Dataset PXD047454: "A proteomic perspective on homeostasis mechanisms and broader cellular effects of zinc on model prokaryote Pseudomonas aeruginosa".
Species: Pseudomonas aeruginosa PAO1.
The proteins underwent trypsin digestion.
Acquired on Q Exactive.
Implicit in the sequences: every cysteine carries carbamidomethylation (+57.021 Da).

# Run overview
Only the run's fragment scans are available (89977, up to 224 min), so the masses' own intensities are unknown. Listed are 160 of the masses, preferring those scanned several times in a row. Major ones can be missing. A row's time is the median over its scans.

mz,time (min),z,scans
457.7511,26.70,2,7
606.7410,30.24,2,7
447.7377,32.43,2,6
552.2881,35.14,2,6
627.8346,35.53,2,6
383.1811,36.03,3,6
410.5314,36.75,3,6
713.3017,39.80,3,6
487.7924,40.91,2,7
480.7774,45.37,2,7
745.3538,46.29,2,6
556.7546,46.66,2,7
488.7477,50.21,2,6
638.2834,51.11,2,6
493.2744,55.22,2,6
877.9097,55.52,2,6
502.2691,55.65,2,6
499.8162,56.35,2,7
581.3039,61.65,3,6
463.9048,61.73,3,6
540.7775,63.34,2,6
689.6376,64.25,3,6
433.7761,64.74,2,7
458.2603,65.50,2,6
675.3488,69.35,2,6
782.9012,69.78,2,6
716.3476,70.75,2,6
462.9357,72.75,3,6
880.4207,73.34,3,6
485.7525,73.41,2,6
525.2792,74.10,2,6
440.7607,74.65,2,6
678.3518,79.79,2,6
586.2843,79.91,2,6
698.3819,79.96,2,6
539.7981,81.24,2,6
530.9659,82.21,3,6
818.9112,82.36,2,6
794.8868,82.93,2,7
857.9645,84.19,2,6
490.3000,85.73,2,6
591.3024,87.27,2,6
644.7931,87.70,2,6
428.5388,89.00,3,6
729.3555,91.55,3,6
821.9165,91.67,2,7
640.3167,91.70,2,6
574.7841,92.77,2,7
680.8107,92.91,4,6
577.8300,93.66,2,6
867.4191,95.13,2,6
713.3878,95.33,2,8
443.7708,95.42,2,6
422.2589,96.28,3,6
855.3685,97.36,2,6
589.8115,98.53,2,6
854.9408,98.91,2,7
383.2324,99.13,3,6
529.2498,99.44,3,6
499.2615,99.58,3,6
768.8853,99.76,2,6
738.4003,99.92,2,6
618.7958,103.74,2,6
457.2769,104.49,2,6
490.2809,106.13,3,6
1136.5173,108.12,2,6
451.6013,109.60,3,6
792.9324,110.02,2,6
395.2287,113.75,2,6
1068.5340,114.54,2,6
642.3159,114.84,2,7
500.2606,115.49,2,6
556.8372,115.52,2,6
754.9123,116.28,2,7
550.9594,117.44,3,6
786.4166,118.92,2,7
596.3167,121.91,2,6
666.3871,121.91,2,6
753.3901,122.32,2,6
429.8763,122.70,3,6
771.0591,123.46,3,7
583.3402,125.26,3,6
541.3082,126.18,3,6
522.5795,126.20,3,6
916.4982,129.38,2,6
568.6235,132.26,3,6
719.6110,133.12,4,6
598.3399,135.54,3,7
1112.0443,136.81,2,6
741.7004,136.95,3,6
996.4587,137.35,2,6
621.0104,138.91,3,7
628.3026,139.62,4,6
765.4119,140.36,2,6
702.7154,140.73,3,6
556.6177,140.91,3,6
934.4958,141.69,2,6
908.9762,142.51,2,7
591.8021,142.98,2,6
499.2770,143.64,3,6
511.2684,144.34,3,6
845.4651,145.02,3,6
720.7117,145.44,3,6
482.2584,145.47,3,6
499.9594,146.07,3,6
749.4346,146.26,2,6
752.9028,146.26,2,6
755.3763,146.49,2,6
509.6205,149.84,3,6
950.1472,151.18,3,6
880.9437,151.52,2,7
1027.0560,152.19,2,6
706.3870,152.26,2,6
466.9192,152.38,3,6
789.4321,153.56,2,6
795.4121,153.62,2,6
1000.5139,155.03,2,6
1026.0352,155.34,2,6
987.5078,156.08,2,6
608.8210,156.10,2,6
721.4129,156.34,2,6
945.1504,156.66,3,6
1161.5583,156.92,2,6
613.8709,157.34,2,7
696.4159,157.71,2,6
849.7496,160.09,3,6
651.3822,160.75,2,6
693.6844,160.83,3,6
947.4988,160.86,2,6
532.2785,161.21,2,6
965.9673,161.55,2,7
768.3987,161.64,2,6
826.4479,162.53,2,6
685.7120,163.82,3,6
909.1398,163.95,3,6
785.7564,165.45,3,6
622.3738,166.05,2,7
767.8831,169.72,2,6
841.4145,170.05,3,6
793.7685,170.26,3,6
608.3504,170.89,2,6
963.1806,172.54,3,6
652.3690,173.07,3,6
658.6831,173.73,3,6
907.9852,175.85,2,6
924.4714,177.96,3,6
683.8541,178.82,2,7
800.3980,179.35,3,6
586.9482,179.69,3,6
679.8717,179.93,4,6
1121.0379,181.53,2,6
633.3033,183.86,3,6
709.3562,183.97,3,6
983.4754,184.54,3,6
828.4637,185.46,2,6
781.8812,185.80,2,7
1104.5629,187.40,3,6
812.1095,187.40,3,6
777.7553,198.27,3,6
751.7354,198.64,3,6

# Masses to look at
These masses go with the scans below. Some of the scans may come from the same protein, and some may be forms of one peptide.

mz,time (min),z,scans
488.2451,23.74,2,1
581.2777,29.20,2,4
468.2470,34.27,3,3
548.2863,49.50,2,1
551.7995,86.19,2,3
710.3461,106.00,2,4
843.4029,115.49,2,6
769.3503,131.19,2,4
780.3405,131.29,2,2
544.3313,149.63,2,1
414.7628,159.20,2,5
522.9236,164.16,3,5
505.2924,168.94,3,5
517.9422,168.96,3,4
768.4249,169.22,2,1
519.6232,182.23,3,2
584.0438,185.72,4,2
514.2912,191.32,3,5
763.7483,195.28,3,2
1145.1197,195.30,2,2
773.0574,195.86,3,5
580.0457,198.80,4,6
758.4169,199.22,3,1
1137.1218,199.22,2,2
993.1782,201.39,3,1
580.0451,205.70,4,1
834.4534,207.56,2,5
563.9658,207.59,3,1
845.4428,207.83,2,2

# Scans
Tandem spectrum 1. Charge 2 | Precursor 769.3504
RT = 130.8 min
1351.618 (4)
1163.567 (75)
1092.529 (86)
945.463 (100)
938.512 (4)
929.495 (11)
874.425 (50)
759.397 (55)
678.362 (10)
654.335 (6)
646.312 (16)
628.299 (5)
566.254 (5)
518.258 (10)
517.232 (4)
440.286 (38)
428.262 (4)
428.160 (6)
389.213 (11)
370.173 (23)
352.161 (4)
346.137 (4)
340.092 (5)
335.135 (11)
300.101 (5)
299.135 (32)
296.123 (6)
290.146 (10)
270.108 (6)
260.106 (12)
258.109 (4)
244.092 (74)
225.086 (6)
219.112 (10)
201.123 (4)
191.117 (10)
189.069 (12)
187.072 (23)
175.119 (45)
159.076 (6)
Fragment annotation: 175.119: y1, 290.146: y2, 389.213: y3, 518.258: y4, 646.312: y5, 759.397: y6, 874.425: y7, 945.463: y8, 1092.529: y9, 1163.567: y10, 1351.618: y12, 187.072: b2, 244.092: b3, 628.299: y5-H2O, 428.160: b5-H2O, 159.076: a2, 189.069: GM internal, 191.117: AF-CO internal, 219.112: AF internal, 258.109: QE internal, 260.106: GMA internal
Candidates:
- GEGMAFADLQEVDR: 0.99
Source protein: DNA-directed RNA polymerase subunit beta' (rpoC, Q9HWC9)

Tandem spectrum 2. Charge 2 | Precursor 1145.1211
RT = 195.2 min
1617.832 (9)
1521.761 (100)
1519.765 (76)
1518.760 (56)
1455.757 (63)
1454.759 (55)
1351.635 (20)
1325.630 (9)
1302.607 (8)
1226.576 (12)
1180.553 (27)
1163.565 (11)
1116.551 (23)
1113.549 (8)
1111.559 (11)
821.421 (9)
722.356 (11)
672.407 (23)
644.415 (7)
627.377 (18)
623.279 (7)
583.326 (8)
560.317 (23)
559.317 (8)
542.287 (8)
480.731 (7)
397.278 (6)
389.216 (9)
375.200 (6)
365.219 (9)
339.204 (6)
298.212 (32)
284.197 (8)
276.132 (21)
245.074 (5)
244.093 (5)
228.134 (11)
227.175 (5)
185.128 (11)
Fragment annotation: 623.279: y5, 722.356: y6, 821.421: y7, 1180.553: y10, 1518.760: y14, 1617.832: y15, 185.128: b2, 298.212: b3, 672.407: b6, 1454.759: y14-CH4SO, 644.415: a6, 339.204: PAGL internal, 375.200: FQV internal, 389.216: LFQ internal, 583.326: PAGLPF internal, 1455.757: y14-CH4SO isotope, 1519.765: y14 isotope
Candidates:
- ALLFQVVPAGLPFDVVNQSM[Oxidation]K: 0.90
Source protein: DNA-directed RNA polymerase subunit beta' (rpoC, Q9HWC9)

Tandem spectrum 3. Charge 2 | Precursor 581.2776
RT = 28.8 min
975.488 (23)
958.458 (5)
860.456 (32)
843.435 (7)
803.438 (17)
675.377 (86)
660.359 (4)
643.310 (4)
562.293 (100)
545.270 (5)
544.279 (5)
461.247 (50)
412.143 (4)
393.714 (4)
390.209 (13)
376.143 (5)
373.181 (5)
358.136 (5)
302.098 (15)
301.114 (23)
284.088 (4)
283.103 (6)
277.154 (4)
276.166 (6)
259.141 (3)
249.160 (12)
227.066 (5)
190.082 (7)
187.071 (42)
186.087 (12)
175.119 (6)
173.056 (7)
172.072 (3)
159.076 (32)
Fragment annotation: 175.119: y1, 276.166: y2, 390.209: y3, 461.247: y4, 562.293: y5, 675.377: y6, 803.438: y7, 860.456: y8, 975.488: y9, 187.071: b2, 302.098: b3, 259.141: y2-NH3, 373.181: y3-NH3, 544.279: y5-H2O, 545.270: y5-NH3, 843.435: y8-NH3, 958.458: y9-NH3, 284.088: b3-H2O, 159.076: a2, 173.056: DG internal, 186.087: GQ internal, 301.114: DGQ internal
Candidates:
- GEDGQLTANTR: 0.99
Source protein: DNA-directed RNA polymerase subunit beta' (rpoC, Q9HWC9)

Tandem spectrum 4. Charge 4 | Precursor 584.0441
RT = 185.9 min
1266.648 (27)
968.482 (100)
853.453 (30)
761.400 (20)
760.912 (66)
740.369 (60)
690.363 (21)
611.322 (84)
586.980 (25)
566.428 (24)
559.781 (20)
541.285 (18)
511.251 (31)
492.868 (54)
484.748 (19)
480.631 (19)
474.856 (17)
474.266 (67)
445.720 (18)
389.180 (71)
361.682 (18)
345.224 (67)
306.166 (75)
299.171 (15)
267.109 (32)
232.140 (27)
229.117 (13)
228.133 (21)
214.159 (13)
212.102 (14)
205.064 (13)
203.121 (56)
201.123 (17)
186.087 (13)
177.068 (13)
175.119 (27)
Fragment annotation: 175.119: y1, 232.140: y2, 345.224: y3, 474.266: y4, 611.322: y5, 306.166: y5++, 740.369: y6, 853.453: y7, 968.482: y8, 484.748: y8++, 541.285: y9++, 1266.648: y11, 690.363: y12++, 586.980: y15+++, 205.064: b2, 361.682: y6-H2O++, 212.102: b3-CH4SO, 511.251: b6-CH4SO, 177.068: a2, 186.087: NA internal, 201.123: ID-CO internal, 228.133: LN internal, 229.117: ID internal, 267.109: HE internal, 299.171: LNA internal
Candidates:
- M[Oxidation]GAEAVHELLNAIDLEHEIGR: 0.99
Source protein: DNA-directed RNA polymerase subunit beta' (rpoC, Q9HWC9)

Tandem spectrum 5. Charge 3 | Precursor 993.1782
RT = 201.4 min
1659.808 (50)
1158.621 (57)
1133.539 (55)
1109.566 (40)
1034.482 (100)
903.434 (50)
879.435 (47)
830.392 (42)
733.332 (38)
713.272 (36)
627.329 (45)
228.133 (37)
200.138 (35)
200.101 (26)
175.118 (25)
Fragment annotation: 175.118: y1, 733.332: y5, 903.434: y7, 1034.482: y8, 1133.539: y9, 830.392: y14++, 228.133: b2, 200.138: a2
Candidates:
- NILSPANGEPIIVPSQDVVMGLYYMTR: 0.90
Source protein: DNA-directed RNA polymerase subunit beta' (rpoC, Q9HWC9)

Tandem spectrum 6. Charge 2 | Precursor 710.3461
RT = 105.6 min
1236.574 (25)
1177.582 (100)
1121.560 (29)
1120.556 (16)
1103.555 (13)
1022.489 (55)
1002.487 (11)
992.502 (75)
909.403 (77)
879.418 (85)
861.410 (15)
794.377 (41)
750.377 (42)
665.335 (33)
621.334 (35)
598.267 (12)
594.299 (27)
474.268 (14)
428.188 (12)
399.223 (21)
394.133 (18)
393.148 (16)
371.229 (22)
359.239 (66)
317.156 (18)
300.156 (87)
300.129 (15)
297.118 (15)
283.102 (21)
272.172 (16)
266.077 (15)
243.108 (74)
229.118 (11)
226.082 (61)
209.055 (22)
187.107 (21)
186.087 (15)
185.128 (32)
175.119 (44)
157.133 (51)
Fragment annotation: 175.119: y1, 359.239: y3, 474.268: y4, 621.334: y5, 750.377: y6, 879.418: y7, 992.502: y8, 1120.556: y9, 1177.582: y10, 243.108: b2, 300.129: b3, 428.188: b4, 861.410: y7-H2O, 226.082: b2-NH3, 283.102: b3-NH3, 157.133: AI-CO internal, 185.128: AI internal, 186.087: QG internal, 300.156: DAI internal
Candidates:
- NQGQIEEFDAIR: 0.99
Source protein: DNA-directed RNA polymerase subunit beta' (rpoC, Q9HWC9)

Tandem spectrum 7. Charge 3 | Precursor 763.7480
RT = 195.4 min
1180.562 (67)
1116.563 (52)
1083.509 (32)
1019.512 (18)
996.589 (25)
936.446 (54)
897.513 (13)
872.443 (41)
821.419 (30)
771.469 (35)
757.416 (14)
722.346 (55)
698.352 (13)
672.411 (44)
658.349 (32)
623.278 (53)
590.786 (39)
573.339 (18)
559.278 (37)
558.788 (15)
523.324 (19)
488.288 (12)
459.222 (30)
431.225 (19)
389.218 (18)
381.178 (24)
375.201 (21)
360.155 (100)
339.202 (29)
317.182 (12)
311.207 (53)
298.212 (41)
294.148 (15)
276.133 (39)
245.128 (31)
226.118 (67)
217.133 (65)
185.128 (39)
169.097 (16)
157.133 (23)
Same neutral mass as scan 2, at another charge and at about the same time. Recurring here: that scan's b2, b3, b6, y5, y6, y7 and y10.
Fragment annotation: 294.148: y2, 381.178: y3, 623.278: y5, 722.346: y6, 821.419: y7, 936.446: y8, 1083.509: y9, 1180.562: y10, 590.786: y10++, 185.128: b2, 298.212: b3, 573.339: b5, 672.411: b6, 771.469: b7, 996.589: b10, 317.182: y3-CH4SO, 559.278: y5-CH4SO, 658.349: y6-CH4SO, 757.416: y7-CH4SO, 872.443: y8-CH4SO, 1019.512: y9-CH4SO, 1116.563: y10-CH4SO, 558.788: y10-CH4SO++, 157.133: a2, 169.097: PA internal, 217.133: PF-CO internal, 226.118: PAG internal, 245.128: PF internal, 276.133: FQ internal, 339.202: PAGL internal, 360.155: PFD internal, 375.201: FQV internal, 389.218: LFQ internal, 459.222: PFDV internal, 488.288: LFQV internal
Candidates:
- ALLFQVVPAGLPFDVVNQSM[Oxidation]K: 0.99
Source protein: DNA-directed RNA polymerase subunit beta' (rpoC, Q9HWC9)

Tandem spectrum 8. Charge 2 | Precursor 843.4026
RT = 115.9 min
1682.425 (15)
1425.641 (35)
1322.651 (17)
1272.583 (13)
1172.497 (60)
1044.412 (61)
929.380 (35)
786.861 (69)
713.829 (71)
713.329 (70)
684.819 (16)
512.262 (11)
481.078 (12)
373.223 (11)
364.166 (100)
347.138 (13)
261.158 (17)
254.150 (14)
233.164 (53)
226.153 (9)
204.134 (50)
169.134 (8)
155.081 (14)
Fragment annotation: 204.134: y2, 364.166: y3, 929.380: y7, 1044.412: y8, 1172.497: y9, 684.819: y11++, 1425.641: y12, 713.329: y12++, 786.861: y13++, 261.158: b2, 1322.651: b11, 347.138: y3-NH3, 233.164: a2, 155.081: GP internal, 254.150: GPV internal, 713.829: y12++ isotope
Candidates:
- IFGPVKDYECLCGK: 0.99
Source protein: DNA-directed RNA polymerase subunit beta' (rpoC, Q9HWC9)

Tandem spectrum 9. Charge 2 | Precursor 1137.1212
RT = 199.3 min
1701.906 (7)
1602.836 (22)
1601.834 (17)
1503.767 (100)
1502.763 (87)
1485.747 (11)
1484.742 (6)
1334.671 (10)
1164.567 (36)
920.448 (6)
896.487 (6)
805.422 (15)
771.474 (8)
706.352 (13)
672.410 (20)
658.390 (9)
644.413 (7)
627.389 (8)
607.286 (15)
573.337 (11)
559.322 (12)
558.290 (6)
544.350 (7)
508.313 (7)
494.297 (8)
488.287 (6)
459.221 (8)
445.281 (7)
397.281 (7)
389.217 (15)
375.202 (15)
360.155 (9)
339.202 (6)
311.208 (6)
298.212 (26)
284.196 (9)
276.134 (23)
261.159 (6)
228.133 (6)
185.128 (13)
Against scan 7, this peptide measures about 15.99 Da lighter. Recurring here: scan 7's b2, b3, b5, b6 and b7. Moved by the same mass: scan 7's y5 to 607.286, y6 to 706.352, y7 to 805.422, y8 to 920.448, y10 to 1164.567.
Fragment annotation: 607.286: y5, 706.352: y6, 805.422: y7, 920.448: y8, 1164.567: y10, 1334.671: y12, 1502.763: y14, 1601.834: y15, 185.128: b2, 298.212: b3, 445.281: b4, 573.337: b5, 672.410: b6, 771.474: b7, 1484.742: y14-H2O, 1485.747: y14-NH3, 644.413: a6, 228.133: QV internal, 261.159: LF internal, 276.134: FQ internal, 339.202: PAGL internal, 360.155: PFD internal, 375.202: FQV internal, 389.217: LFQ internal, 459.221: PFDV internal, 488.287: LFQV internal, 558.290: PFDVV internal, 1503.767: y14 isotope, 1602.836: y15 isotope
Candidates:
- ALLFQVVPAGLPFDVVNQSMK: 0.99
Source protein: DNA-directed RNA polymerase subunit beta' (rpoC, Q9HWC9)

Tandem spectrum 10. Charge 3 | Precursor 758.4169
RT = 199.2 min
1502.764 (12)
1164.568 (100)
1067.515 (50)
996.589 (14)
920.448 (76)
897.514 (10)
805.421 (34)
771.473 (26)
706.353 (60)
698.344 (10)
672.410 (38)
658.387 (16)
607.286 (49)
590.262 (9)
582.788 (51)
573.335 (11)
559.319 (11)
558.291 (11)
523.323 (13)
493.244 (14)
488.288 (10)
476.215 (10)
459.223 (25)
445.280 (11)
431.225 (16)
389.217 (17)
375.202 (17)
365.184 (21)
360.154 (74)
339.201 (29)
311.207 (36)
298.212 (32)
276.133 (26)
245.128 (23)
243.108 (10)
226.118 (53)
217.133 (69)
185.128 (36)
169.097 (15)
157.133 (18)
The same neutral mass as scan 9, in a different charge state and at about the same time. Shared peaks include scan 9's b6, b7, y5, y6, y7, y8, y10 and y14.
Fragment annotation: 365.184: y3, 493.244: y4, 607.286: y5, 706.353: y6, 805.421: y7, 920.448: y8, 1067.515: y9, 1164.568: y10, 582.788: y10++, 1502.764: y14, 185.128: b2, 298.212: b3, 445.280: b4, 573.335: b5, 672.410: b6, 771.473: b7, 996.589: b10, 476.215: y4-NH3, 590.262: y5-NH3, 157.133: a2, 169.097: PA internal, 217.133: PF-CO internal, 226.118: PAG internal, 243.108: NQ internal, 245.128: PF internal, 276.133: FQ internal, 339.201: PAGL internal, 360.154: PFD internal, 375.202: FQV internal, 389.217: LFQ internal, 459.223: PFDV internal, 488.288: LFQV internal, 558.291: PFDVV internal
Candidates:
- ALLFQVVPAGLPFDVVNQSMK: 0.99
Source protein: DNA-directed RNA polymerase subunit beta' (rpoC, Q9HWC9)

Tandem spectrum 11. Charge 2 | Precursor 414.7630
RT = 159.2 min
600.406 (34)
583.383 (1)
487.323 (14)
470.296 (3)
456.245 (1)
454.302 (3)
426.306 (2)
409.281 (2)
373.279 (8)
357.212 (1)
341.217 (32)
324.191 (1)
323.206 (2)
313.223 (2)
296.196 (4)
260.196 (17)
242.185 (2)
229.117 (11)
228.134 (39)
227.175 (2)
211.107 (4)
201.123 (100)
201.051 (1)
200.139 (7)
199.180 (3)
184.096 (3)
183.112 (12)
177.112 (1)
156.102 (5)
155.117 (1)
Fragment annotation: 260.196: y2, 373.279: y3, 487.323: y4, 600.406: y5, 229.117: b2, 456.245: b4, 242.185: y2-H2O, 470.296: y4-NH3, 583.383: y5-NH3, 211.107: b2-H2O, 324.191: b3-H2O, 201.123: a2, 199.180: LL-CO internal, 200.139: LN-CO internal, 227.175: LL internal, 228.134: LN internal, 341.217: LLN internal, 454.302: LLNL internal
Candidates:
- DLLNLLK: 0.99
Source protein: DNA-directed RNA polymerase subunit beta' (rpoC, Q9HWC9)

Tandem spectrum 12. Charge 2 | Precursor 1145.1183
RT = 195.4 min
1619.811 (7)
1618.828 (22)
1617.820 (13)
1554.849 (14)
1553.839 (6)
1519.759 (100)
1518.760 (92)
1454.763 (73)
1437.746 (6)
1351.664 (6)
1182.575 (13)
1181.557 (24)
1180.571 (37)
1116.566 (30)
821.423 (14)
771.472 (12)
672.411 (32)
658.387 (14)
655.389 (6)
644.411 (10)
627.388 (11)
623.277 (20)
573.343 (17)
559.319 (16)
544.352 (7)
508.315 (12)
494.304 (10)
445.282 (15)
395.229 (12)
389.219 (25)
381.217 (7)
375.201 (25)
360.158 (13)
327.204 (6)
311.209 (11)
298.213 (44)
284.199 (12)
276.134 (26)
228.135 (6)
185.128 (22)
The same neutral mass as scan 7, in a different charge state and at about the same time. Shared peaks include that scan's b2, b3, b5, b6, b7, y5, y7 and y10.
Fragment annotation: 623.277: y5, 821.423: y7, 1180.571: y10, 1518.760: y14, 1617.820: y15, 185.128: b2, 298.213: b3, 445.282: b4, 573.343: b5, 672.411: b6, 771.472: b7, 1116.566: y10-CH4SO, 1454.763: y14-CH4SO, 1553.839: y15-CH4SO, 655.389: b6-NH3, 644.411: a6, 327.204: QVV internal, 360.158: PFD internal, 375.201: FQV internal, 389.219: LFQ internal, 1519.759: y14 isotope, 1618.828: y15 isotope
Candidates:
- ALLFQVVPAGLPFDVVNQSM[Oxidation]K: 0.90
Source protein: DNA-directed RNA polymerase subunit beta' (rpoC, Q9HWC9)

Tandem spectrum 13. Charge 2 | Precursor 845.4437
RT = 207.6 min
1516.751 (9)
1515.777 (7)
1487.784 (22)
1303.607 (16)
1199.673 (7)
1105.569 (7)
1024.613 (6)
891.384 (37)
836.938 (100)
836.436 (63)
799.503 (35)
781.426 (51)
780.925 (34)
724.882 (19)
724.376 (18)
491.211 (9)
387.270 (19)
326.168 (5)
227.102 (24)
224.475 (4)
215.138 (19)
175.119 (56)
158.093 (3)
Fragment annotation: no assignments
Candidates: unassigned

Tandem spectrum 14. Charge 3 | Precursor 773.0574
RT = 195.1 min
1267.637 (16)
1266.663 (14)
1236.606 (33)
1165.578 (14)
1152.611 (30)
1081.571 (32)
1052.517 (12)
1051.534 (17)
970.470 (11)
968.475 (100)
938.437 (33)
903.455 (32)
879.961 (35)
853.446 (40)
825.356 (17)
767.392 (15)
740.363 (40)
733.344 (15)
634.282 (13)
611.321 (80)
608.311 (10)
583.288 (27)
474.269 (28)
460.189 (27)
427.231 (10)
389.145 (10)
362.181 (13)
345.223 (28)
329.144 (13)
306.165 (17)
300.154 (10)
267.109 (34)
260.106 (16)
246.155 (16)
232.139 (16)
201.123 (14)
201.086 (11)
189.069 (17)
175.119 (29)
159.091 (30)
Against scan 4, this peptide measures about 16.00 Da lighter. Recurring here: that scan's y3, y4, y5, y5++, y6, y7, y8 and y11. Shifted by that mass: that scan's b2 to 189.069.
Fragment annotation: 175.119: y1, 232.139: y2, 345.223: y3, 474.269: y4, 611.321: y5, 306.165: y5++, 740.363: y6, 853.446: y7, 427.231: y7++, 968.475: y8, 1081.571: y9, 1152.611: y10, 1266.663: y11, 879.961: y15++, 189.069: b2, 260.106: b3, 389.145: b4, 460.189: b5, 825.356: b8, 938.437: b9, 1051.534: b10, 1165.578: b11, 583.288: b11++, 1236.606: b12, 362.181: y6-NH3++, 767.392: p-NH3+++, 201.086: AE internal, 267.109: HE internal, 300.154: EAV internal, 329.144: GAEA internal
Candidates:
- MGAEAVHELLNAIDLEHEIGR: 0.99
Source protein: DNA-directed RNA polymerase subunit beta' (rpoC, Q9HWC9)

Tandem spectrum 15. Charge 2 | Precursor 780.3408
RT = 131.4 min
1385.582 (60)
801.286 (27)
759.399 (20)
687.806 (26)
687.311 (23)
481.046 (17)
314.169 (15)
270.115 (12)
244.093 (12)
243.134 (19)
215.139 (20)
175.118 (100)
Fragment annotation: 175.118: y1, 759.399: y6, 687.311: y12++, 244.093: b3, 801.286: b8
Candidates:
- GEGMAFADLQEVDR, carrying a sodium ion in place of a proton (+21.982 Da) at an undetermined site: 0.40
Source protein: DNA-directed RNA polymerase subunit beta' (rpoC, Q9HWC9), if the peptide is right

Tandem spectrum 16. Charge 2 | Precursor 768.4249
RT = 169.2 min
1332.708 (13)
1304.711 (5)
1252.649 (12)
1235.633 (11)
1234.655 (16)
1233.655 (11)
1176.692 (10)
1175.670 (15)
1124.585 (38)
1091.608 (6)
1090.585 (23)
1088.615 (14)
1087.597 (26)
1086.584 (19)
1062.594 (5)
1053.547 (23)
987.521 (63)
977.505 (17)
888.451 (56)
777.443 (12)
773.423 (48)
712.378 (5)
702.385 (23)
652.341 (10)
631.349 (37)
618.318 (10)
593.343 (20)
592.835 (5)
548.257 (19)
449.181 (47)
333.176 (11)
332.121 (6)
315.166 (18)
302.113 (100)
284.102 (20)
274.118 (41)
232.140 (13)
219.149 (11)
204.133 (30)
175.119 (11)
Fragment annotation: 204.133: y2, 333.176: y3, 1053.547: y9, 1124.585: y10, 1252.649: y11, 977.505: b9, 1090.585: b10, 1332.708: b12, 315.166: y3-H2O, 1234.655: y11-H2O, 1235.633: y11-NH3, 618.318: y11-NH3++, 1062.594: a10, 1304.711: a12
Candidates:
- LGIQAFEPVLIEGK and a sodium ion in place of a proton (+21.982 Da), position not fixed by the fragments: 0.90
Source protein: DNA-directed RNA polymerase subunit beta' (rpoC, Q9HWC9)

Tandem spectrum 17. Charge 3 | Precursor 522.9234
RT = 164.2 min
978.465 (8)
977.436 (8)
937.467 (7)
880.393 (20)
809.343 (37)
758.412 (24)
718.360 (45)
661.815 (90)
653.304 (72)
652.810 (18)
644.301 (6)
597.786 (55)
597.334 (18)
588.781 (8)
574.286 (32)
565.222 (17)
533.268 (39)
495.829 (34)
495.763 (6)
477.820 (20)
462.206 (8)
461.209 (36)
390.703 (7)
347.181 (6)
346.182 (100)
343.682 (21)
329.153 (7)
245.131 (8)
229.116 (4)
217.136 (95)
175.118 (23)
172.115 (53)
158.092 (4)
Fragment annotation: 175.118: y1, 346.182: y3, 461.209: y4, 574.286: y5, 758.412: y7, 533.268: y10++, 597.786: y11++, 661.815: y12++, 718.360: y13++, 245.131: b2, 809.343: b7, 880.393: b8, 158.092: y1-NH3, 329.153: y3-NH3, 588.781: y11-H2O++, 652.810: y12-H2O++, 653.304: y12-NH3++, 217.136: a2, 229.116: LD internal
Candidates:
- MLQEAVDALLDNGR + a sodium ion in place of a proton (+21.982 Da) (site open): 0.90
Source protein: DNA-directed RNA polymerase subunit beta' (rpoC, Q9HWC9)

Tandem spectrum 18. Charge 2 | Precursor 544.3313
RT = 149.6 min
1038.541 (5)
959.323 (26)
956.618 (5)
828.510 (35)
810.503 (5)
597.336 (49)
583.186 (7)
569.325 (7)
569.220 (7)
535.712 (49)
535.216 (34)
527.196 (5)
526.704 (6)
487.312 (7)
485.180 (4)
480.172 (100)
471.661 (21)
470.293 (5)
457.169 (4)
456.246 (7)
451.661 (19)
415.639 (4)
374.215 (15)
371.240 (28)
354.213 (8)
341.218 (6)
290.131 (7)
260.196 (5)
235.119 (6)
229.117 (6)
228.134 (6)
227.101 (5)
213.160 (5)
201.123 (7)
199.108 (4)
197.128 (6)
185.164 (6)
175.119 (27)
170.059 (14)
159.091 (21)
Fragment annotation: 260.196: y2, 828.510: y7, 956.618: y8, 470.293: y4-NH3, 810.503: y7-H2O
Candidates:
- MKDLLNLLK: 0.90
Source protein: DNA-directed RNA polymerase subunit beta' (rpoC, Q9HWC9)

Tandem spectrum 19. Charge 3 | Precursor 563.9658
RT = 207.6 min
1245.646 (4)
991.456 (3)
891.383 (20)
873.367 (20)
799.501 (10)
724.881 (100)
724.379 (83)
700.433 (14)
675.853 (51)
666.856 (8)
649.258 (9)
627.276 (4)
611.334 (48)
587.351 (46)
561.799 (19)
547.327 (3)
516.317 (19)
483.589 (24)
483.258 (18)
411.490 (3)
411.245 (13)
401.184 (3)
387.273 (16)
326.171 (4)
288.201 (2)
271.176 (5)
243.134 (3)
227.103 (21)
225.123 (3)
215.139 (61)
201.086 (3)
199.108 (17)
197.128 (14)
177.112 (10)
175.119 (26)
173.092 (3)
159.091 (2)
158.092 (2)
Fragment annotation: 175.119: y1, 288.201: y2, 387.273: y3, 516.317: y4, 587.351: y5, 700.433: y6, 799.501: y7, 561.799: y9++, 611.334: y10++, 675.853: y11++, 724.379: y12++, 483.258: y12+++, 243.134: b2, 891.383: b7, 158.092: y1-NH3, 271.176: y2-NH3, 225.123: b2-H2O, 873.367: b7-H2O, 215.139: a2, 173.092: AE-CO internal, 199.108: PE-CO internal, 201.086: AE internal, 227.103: PE internal, 326.171: PEV internal, 649.258: PEVWD[Cation:Na] internal, 159.091: imm W, 483.589: y12+++ isotope, 724.881: y12++ isotope
Candidates:
- ELPEVWDVLAEVIR with a sodium ion in place of a proton (+21.982 Da) (unlocalised): 0.90
Source protein: DNA-directed RNA polymerase subunit beta' (rpoC, Q9HWC9)

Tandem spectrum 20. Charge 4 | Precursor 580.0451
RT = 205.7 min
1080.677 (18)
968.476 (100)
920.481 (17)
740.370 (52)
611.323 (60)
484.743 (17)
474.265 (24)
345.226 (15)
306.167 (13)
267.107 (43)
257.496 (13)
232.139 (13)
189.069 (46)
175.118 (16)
The same neutral mass as scan 14, at another charge, but 11 min later. Recurring here: scan 14's y1, y2, y3, y4, y5, y5++, y6 and y8.
Fragment annotation: 175.118: y1, 232.139: y2, 345.226: y3, 474.265: y4, 611.323: y5, 306.167: y5++, 740.370: y6, 968.476: y8, 484.743: y8++, 189.069: b2, 920.481: y16-H2O++, 267.107: HE internal
Candidates:
- MGAEAVHELLNAIDLEHEIGR: 0.90
Source protein: DNA-directed RNA polymerase subunit beta' (rpoC, Q9HWC9)

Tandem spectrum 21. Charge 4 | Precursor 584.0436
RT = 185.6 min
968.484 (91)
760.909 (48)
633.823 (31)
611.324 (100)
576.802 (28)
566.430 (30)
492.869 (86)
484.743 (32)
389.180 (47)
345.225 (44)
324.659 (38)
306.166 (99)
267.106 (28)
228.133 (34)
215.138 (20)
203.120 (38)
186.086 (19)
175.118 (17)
The same precursor as scan 4 and at about the same time. Recurring here: that scan's y1, y3, y5, y5++, y8 and y8++.
Fragment annotation: 175.118: y1, 345.225: y3, 611.324: y5, 306.166: y5++, 968.484: y8, 484.743: y8++, 576.802: y10++, 633.823: y11++, 186.086: NA internal, 228.133: LN internal, 267.106: HE internal
Candidates:
- M[Oxidation]GAEAVHELLNAIDLEHEIGR: 0.90
Source protein: DNA-directed RNA polymerase subunit beta' (rpoC, Q9HWC9)

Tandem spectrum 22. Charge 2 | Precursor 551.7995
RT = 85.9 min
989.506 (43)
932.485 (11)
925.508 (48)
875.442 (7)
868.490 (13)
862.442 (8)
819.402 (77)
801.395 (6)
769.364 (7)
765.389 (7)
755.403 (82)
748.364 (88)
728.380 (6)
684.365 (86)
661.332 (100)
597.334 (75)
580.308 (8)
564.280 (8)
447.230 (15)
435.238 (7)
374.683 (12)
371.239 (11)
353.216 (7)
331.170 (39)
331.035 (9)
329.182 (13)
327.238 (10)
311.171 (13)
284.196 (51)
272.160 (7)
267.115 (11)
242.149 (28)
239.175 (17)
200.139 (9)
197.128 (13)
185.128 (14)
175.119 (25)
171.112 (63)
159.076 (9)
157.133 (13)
Fragment annotation: 175.119: y1, 435.238: y3, 564.280: y4, 661.332: y5, 331.170: y5++, 748.364: y6, 374.683: y6++, 819.402: y7, 932.485: y8, 989.506: y9, 171.112: b2, 284.196: b3, 371.239: y3-CH4SO, 597.334: y5-CH4SO, 684.365: y6-CH4SO, 755.403: y7-CH4SO, 801.395: y7-H2O, 868.490: y8-CH4SO, 925.508: y9-CH4SO, 157.133: LA-CO internal, 159.076: AS internal, 185.128: LA internal, 242.149: GLA internal, 272.160: LAS internal, 329.182: GLAS internal
Candidates:
- IGLASPEM[Oxidation]IR: 0.99
Source protein: DNA-directed RNA polymerase subunit beta' (rpoC, Q9HWC9)

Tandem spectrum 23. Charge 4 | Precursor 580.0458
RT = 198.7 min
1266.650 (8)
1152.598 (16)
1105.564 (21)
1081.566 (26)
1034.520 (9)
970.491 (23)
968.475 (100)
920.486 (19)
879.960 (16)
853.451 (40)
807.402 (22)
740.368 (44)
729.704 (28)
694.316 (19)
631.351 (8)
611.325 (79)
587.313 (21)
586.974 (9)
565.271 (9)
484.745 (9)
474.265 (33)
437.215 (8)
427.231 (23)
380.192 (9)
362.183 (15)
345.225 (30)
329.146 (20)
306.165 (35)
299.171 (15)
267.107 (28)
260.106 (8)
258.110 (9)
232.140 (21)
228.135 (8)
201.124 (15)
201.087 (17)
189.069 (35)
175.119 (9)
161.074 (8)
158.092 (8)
The same precursor as scan 20, but 7 min earlier. The peaks in common include scan 20's y2, y3, y4, y5, y5++, y6, y8 and y8++.
Fragment annotation: 175.119: y1, 232.140: y2, 345.225: y3, 474.265: y4, 611.325: y5, 306.165: y5++, 740.368: y6, 853.451: y7, 427.231: y7++, 968.475: y8, 484.745: y8++, 1081.566: y9, 1152.598: y10, 1266.650: y11, 879.960: y15++, 586.974: y15+++, 189.069: b2, 260.106: b3, 158.092: y1-NH3, 920.486: y16-H2O++, 1034.520: b19-H2O++, 161.074: a2, 201.087: AE internal, 228.135: LN internal, 258.110: GAE internal, 267.107: HE internal, 299.171: LNA internal, 329.146: GAEA internal, 362.183: HEL-H2O internal, 380.192: HEL internal, 437.215: EAVH internal
Candidates:
- MGAEAVHELLNAIDLEHEIGR: 0.99
Source protein: DNA-directed RNA polymerase subunit beta' (rpoC, Q9HWC9)

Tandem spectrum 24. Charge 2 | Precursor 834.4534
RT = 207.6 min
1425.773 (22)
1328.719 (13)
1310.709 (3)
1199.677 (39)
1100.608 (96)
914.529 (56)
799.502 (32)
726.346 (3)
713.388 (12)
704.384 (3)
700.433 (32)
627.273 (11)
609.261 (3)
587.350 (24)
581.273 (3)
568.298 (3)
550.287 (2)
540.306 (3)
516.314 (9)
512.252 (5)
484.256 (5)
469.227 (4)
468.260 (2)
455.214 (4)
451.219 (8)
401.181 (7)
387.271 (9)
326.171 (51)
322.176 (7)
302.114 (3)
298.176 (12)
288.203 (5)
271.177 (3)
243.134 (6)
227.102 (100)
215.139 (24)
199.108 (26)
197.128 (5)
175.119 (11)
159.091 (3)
Relative to scan 19, this peptide measures about 21.98 Da lighter. Shared peaks include that scan's b2, y1, y2, y3, y4, y5, y6 and y7. Moved by the same mass, divided by the ion's charge: that scan's y12++ to 713.388.
Fragment annotation: 175.119: y1, 288.203: y2, 387.271: y3, 516.314: y4, 587.350: y5, 700.433: y6, 799.502: y7, 914.529: y8, 1100.608: y9, 1199.677: y10, 1328.719: y11, 1425.773: y12, 713.388: y12++, 243.134: b2, 469.227: b4, 568.298: b5, 271.177: y2-NH3, 1310.709: y11-H2O, 704.384: y12-H2O++, 322.176: b3-H2O, 451.219: b4-H2O, 550.287: b5-H2O, 215.139: a2, 199.108: PE-CO internal, 227.102: PE internal, 302.114: WD internal, 326.171: PEV internal, 401.181: VWD internal, 512.252: PEVW internal, 627.273: PEVWD internal, 726.346: PEVWDV internal, 159.091: imm W
Candidates:
- ELPEVWDVLAEVIR: 0.99
Source protein: DNA-directed RNA polymerase subunit beta' (rpoC, Q9HWC9)

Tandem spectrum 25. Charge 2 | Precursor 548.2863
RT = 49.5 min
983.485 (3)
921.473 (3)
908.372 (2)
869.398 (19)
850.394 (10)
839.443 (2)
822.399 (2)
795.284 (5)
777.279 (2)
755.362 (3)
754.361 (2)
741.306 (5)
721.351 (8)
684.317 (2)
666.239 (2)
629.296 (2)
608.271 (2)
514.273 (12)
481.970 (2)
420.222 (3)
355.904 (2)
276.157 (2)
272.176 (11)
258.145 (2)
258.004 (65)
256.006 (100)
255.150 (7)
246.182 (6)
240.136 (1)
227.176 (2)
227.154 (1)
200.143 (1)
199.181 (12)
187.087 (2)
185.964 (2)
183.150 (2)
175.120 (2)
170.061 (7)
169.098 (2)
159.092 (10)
Fragment annotation: 246.182: y2, 684.317: y6, 755.362: y7, 869.398: y8, 227.176: b2, 721.351: b7, 850.394: b8, 199.181: a2, 822.399: a8
Candidates:
- IINAATDEVK, carrying a sodium ion in place of a proton (+21.982 Da) at an undetermined site: 0.90
Source protein: DNA-directed RNA polymerase subunit beta' (rpoC, Q9HWC9)

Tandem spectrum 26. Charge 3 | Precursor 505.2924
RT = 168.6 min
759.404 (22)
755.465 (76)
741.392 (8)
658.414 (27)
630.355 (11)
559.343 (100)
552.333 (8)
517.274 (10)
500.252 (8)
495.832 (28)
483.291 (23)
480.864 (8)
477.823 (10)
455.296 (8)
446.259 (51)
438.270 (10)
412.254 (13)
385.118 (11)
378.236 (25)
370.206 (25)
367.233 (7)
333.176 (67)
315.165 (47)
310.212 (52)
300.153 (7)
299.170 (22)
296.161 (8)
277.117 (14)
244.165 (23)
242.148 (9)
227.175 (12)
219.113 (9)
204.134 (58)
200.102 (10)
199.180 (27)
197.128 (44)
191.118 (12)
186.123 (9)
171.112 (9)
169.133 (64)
Fragment annotation: 204.134: y2, 333.176: y3, 446.259: y4, 559.343: y5, 658.414: y6, 755.465: y7, 378.236: y7++, 171.112: b2, 412.254: b4, 483.291: b5, 630.355: b6, 759.404: b7, 186.123: y2-H2O, 315.165: y3-H2O, 741.392: b7-H2O, 455.296: a5, 169.133: PV-CO internal, 191.118: AF-CO internal, 197.128: PV internal, 199.180: LI-CO internal, 200.102: QA internal, 219.113: AF internal, 227.175: LI internal, 242.148: IQ internal, 277.117: FE internal, 299.170: GIQ internal, 300.153: IEG internal, 310.212: PVL internal, 370.206: GIQA internal
Candidates:
- LGIQAFEPVLIEGK: 0.99
Source protein: DNA-directed RNA polymerase subunit beta' (rpoC, Q9HWC9)

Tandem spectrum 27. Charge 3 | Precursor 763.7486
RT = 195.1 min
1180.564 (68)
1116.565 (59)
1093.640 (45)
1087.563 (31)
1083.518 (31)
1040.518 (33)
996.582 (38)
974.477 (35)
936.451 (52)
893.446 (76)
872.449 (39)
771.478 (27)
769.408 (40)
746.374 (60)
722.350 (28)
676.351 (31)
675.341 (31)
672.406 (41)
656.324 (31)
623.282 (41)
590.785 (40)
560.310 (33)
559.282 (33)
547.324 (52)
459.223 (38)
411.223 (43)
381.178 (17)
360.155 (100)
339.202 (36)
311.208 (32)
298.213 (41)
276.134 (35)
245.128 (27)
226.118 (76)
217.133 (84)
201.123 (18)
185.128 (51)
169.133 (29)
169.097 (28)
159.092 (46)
The same precursor as scan 7 and at about the same time. Recurring here: that scan's b10, y3, y5, y6, y8, y9, y10 and y10++.
Fragment annotation: 381.178: y3, 623.282: y5, 722.350: y6, 936.451: y8, 1083.518: y9, 1180.564: y10, 590.785: y10++, 185.128: b2, 298.213: b3, 672.406: b6, 771.478: b7, 996.582: b10, 559.282: y5-CH4SO, 872.449: y8-CH4SO, 1116.565: y10-CH4SO, 226.118: PAG internal, 339.202: PAGL internal, 360.155: PFD internal, 459.223: PFDV internal
Candidates:
- ALLFQVVPAGLPFDVVNQSM[Oxidation]K: 0.99
Source protein: DNA-directed RNA polymerase subunit beta' (rpoC, Q9HWC9)

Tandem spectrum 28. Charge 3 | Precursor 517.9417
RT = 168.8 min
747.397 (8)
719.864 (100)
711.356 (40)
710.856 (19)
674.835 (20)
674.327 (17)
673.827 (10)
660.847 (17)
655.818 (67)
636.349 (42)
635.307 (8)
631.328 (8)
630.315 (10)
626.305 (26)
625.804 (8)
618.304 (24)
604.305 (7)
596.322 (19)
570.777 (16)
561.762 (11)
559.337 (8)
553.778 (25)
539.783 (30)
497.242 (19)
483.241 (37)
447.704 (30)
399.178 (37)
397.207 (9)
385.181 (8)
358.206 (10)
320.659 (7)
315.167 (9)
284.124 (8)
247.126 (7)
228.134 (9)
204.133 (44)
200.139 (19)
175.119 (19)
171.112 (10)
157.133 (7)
Fragment annotation: 204.133: y2, 559.337: y5, 570.777: y10++, 719.864: y13++, 171.112: b2, 315.167: y3-H2O, 625.804: y11-H2O++, 626.305: y11-NH3++, 710.856: y13-H2O++, 711.356: y13-NH3++
Candidates:
- LGIQAFEPVLIEGK and a calcium ion in place of two protons (+37.947 Da), position not fixed by the fragments: 0.30
Source protein: DNA-directed RNA polymerase subunit beta' (rpoC, Q9HWC9), if the peptide is right

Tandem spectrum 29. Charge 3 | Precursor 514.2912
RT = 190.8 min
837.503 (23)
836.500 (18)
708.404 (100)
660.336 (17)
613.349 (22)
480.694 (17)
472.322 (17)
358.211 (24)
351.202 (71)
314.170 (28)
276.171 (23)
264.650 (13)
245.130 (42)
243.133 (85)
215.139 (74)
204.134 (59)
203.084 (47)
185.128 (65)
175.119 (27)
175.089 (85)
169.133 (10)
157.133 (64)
Fragment annotation: 204.134: y2, 351.202: y3, 708.404: y6, 836.500: y7, 613.349: y10++, 203.084: b2, 175.089: a2, 157.133: AL-CO internal, 185.128: AL internal, 215.139: LE-CO internal, 243.133: LE internal, 245.130: PF internal, 276.171: FK internal, 314.170: ALE internal, 358.211: PFI internal
Candidates:
- MALELFKPFIFGK: 0.99
Source protein: DNA-directed RNA polymerase subunit beta' (rpoC, Q9HWC9)

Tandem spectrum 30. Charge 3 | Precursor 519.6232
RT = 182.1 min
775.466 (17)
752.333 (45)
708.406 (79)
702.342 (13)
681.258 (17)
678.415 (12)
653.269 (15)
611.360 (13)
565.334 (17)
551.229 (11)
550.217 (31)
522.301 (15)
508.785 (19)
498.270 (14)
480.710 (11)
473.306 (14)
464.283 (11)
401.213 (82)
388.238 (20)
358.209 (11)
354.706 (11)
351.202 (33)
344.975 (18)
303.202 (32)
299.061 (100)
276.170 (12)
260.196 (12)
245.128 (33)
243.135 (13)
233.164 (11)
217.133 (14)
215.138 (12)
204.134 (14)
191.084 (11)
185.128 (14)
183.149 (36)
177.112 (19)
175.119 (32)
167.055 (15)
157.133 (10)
Compared with scan 29, this peptide measures about 16.00 Da heavier. Recurring here: that scan's y2, y3 and y6.
Fragment annotation: 204.134: y2, 351.202: y3, 464.283: y4, 708.406: y6, 354.706: y6++, 191.084: a2
Candidates:
- M[Oxidation]ALELFKPFIFGK: 0.90
Source protein: DNA-directed RNA polymerase subunit beta' (rpoC, Q9HWC9)

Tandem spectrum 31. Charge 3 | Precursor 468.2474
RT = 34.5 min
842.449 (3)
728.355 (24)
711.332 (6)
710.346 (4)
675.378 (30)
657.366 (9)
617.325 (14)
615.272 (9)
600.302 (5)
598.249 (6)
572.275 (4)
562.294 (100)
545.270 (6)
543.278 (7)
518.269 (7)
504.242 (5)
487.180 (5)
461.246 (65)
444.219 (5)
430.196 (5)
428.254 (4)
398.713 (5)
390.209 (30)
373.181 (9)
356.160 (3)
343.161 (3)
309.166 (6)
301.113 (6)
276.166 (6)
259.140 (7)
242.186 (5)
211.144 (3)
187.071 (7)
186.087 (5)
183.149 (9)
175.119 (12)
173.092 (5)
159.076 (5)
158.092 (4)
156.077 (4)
Against scan 3, the neutral mass is about 241.18 Da heavier. The peaks in common include that scan's y1, y2, y3, y4, y5 and y6. Shifted by that mass: scan 3's b2 to 428.254 (b4 here), b3 to 543.278 (b5 here).
Fragment annotation: 175.119: y1, 276.166: y2, 390.209: y3, 461.246: y4, 562.294: y5, 675.378: y6, 242.186: b2, 428.254: b4, 543.278: b5, 600.302: b6, 728.355: b7, 158.092: y1-NH3, 259.140: y2-NH3, 373.181: y3-NH3, 444.219: y4-NH3, 545.270: y5-NH3, 657.366: y6-H2O, 842.449: y8-H2O, 572.275: y11-H2O++, 710.346: b7-H2O, 711.332: b7-NH3, 159.076: GE-CO internal, 173.092: TA internal, 186.087: GQ internal, 187.071: GE internal, 301.113: DGQ internal
Candidates:
- IKGEDGQLTANTR: 0.99
Source protein: DNA-directed RNA polymerase subunit beta' (rpoC, Q9HWC9)

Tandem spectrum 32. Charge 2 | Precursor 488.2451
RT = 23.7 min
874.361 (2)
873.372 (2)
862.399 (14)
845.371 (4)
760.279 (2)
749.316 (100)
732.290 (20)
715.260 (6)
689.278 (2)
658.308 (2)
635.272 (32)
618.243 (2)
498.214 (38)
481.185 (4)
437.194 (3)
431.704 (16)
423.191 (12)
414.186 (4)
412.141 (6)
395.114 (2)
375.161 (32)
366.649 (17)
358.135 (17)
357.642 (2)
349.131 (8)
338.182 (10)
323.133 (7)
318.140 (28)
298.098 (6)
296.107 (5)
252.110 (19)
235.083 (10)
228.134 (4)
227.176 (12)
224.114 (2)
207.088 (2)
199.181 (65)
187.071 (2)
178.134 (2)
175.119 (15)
Fragment annotation: 175.119: y1, 338.182: y2, 498.214: y3, 635.272: y4, 318.140: y4++, 749.316: y5, 375.161: y5++, 862.399: y6, 431.704: y6++, 227.176: b2, 481.185: y3-NH3, 618.243: y4-NH3, 732.290: y5-NH3, 366.649: y5-NH3++, 845.371: y6-NH3, 423.191: y6-NH3++, 199.181: a2, 224.114: NH-CO internal, 228.134: IN internal, 252.110: NH internal, 298.098: HC internal, 412.141: NHC internal
Candidates:
- LINHCYR: 0.99
Source protein: DNA-directed RNA polymerase subunit beta' (rpoC, Q9HWC9)

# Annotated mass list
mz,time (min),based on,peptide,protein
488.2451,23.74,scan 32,LINHCYR,rpoC
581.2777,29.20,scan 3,GEDGQLTANTR,rpoC
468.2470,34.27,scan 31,IKGEDGQLTANTR,rpoC
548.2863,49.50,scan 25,"IINAATDEVK, carrying a sodium ion in place of a proton (+21.982 Da) at an undetermined site",rpoC
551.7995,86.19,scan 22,IGLASPEM[Oxidation]IR,rpoC
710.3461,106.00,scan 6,NQGQIEEFDAIR,rpoC
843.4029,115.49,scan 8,IFGPVKDYECLCGK,rpoC
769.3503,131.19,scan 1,GEGMAFADLQEVDR,rpoC
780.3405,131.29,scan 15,"GEGMAFADLQEVDR, carrying a sodium ion in place of a proton (+21.982 Da) at an undetermined site (only a guess)","rpoC, if the peptide is right"
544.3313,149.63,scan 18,MKDLLNLLK,rpoC
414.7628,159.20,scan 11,DLLNLLK,rpoC
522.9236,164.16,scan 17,MLQEAVDALLDNGR + a sodium ion in place of a proton (+21.982 Da) (site open),rpoC
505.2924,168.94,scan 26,LGIQAFEPVLIEGK,rpoC
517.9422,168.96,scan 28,"LGIQAFEPVLIEGK plus a calcium ion in place of two protons (+37.947 Da), site not determined (only a guess)","rpoC, if the peptide is right"
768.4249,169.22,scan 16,LGIQAFEPVLIEGK + a sodium ion in place of a proton (+21.982 Da) (site open),rpoC
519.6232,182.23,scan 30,M[Oxidation]ALELFKPFIFGK,rpoC
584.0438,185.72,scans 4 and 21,M[Oxidation]GAEAVHELLNAIDLEHEIGR,rpoC
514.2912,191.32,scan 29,MALELFKPFIFGK,rpoC
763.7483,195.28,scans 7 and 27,ALLFQVVPAGLPFDVVNQSM[Oxidation]K,rpoC
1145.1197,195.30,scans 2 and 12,ALLFQVVPAGLPFDVVNQSM[Oxidation]K,rpoC
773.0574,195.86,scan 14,MGAEAVHELLNAIDLEHEIGR,rpoC
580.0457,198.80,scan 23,MGAEAVHELLNAIDLEHEIGR,rpoC
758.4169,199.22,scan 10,ALLFQVVPAGLPFDVVNQSMK,rpoC
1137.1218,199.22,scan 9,ALLFQVVPAGLPFDVVNQSMK,rpoC
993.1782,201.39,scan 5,NILSPANGEPIIVPSQDVVMGLYYMTR,rpoC
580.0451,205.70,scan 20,MGAEAVHELLNAIDLEHEIGR,rpoC
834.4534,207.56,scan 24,ELPEVWDVLAEVIR,rpoC
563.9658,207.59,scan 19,ELPEVWDVLAEVIR with a sodium ion in place of a proton (+21.982 Da) (unlocalised),rpoC
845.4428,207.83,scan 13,unassigned,-

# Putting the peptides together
- Scans 1, 2, 3, 4, 5, 6, 7, 8, 9, 10, 11, 12, 14, 16, 17, 18, 19, 20, 21, 22, 23, 24, 25, 26, 27, 29, 30, 31 and 32: 17 peptides of DNA-directed RNA polymerase subunit beta' (rpoC, Q9HWC9). These scans cover residues 1-31, 61-74, 180-200, 298-311, 372-384, 404-417, 432-445, 489-515, 522-535, 556-568, 577-597, 604-610 and 653-662 of its 1399 residues. Scans 15 and 28 may belong here too.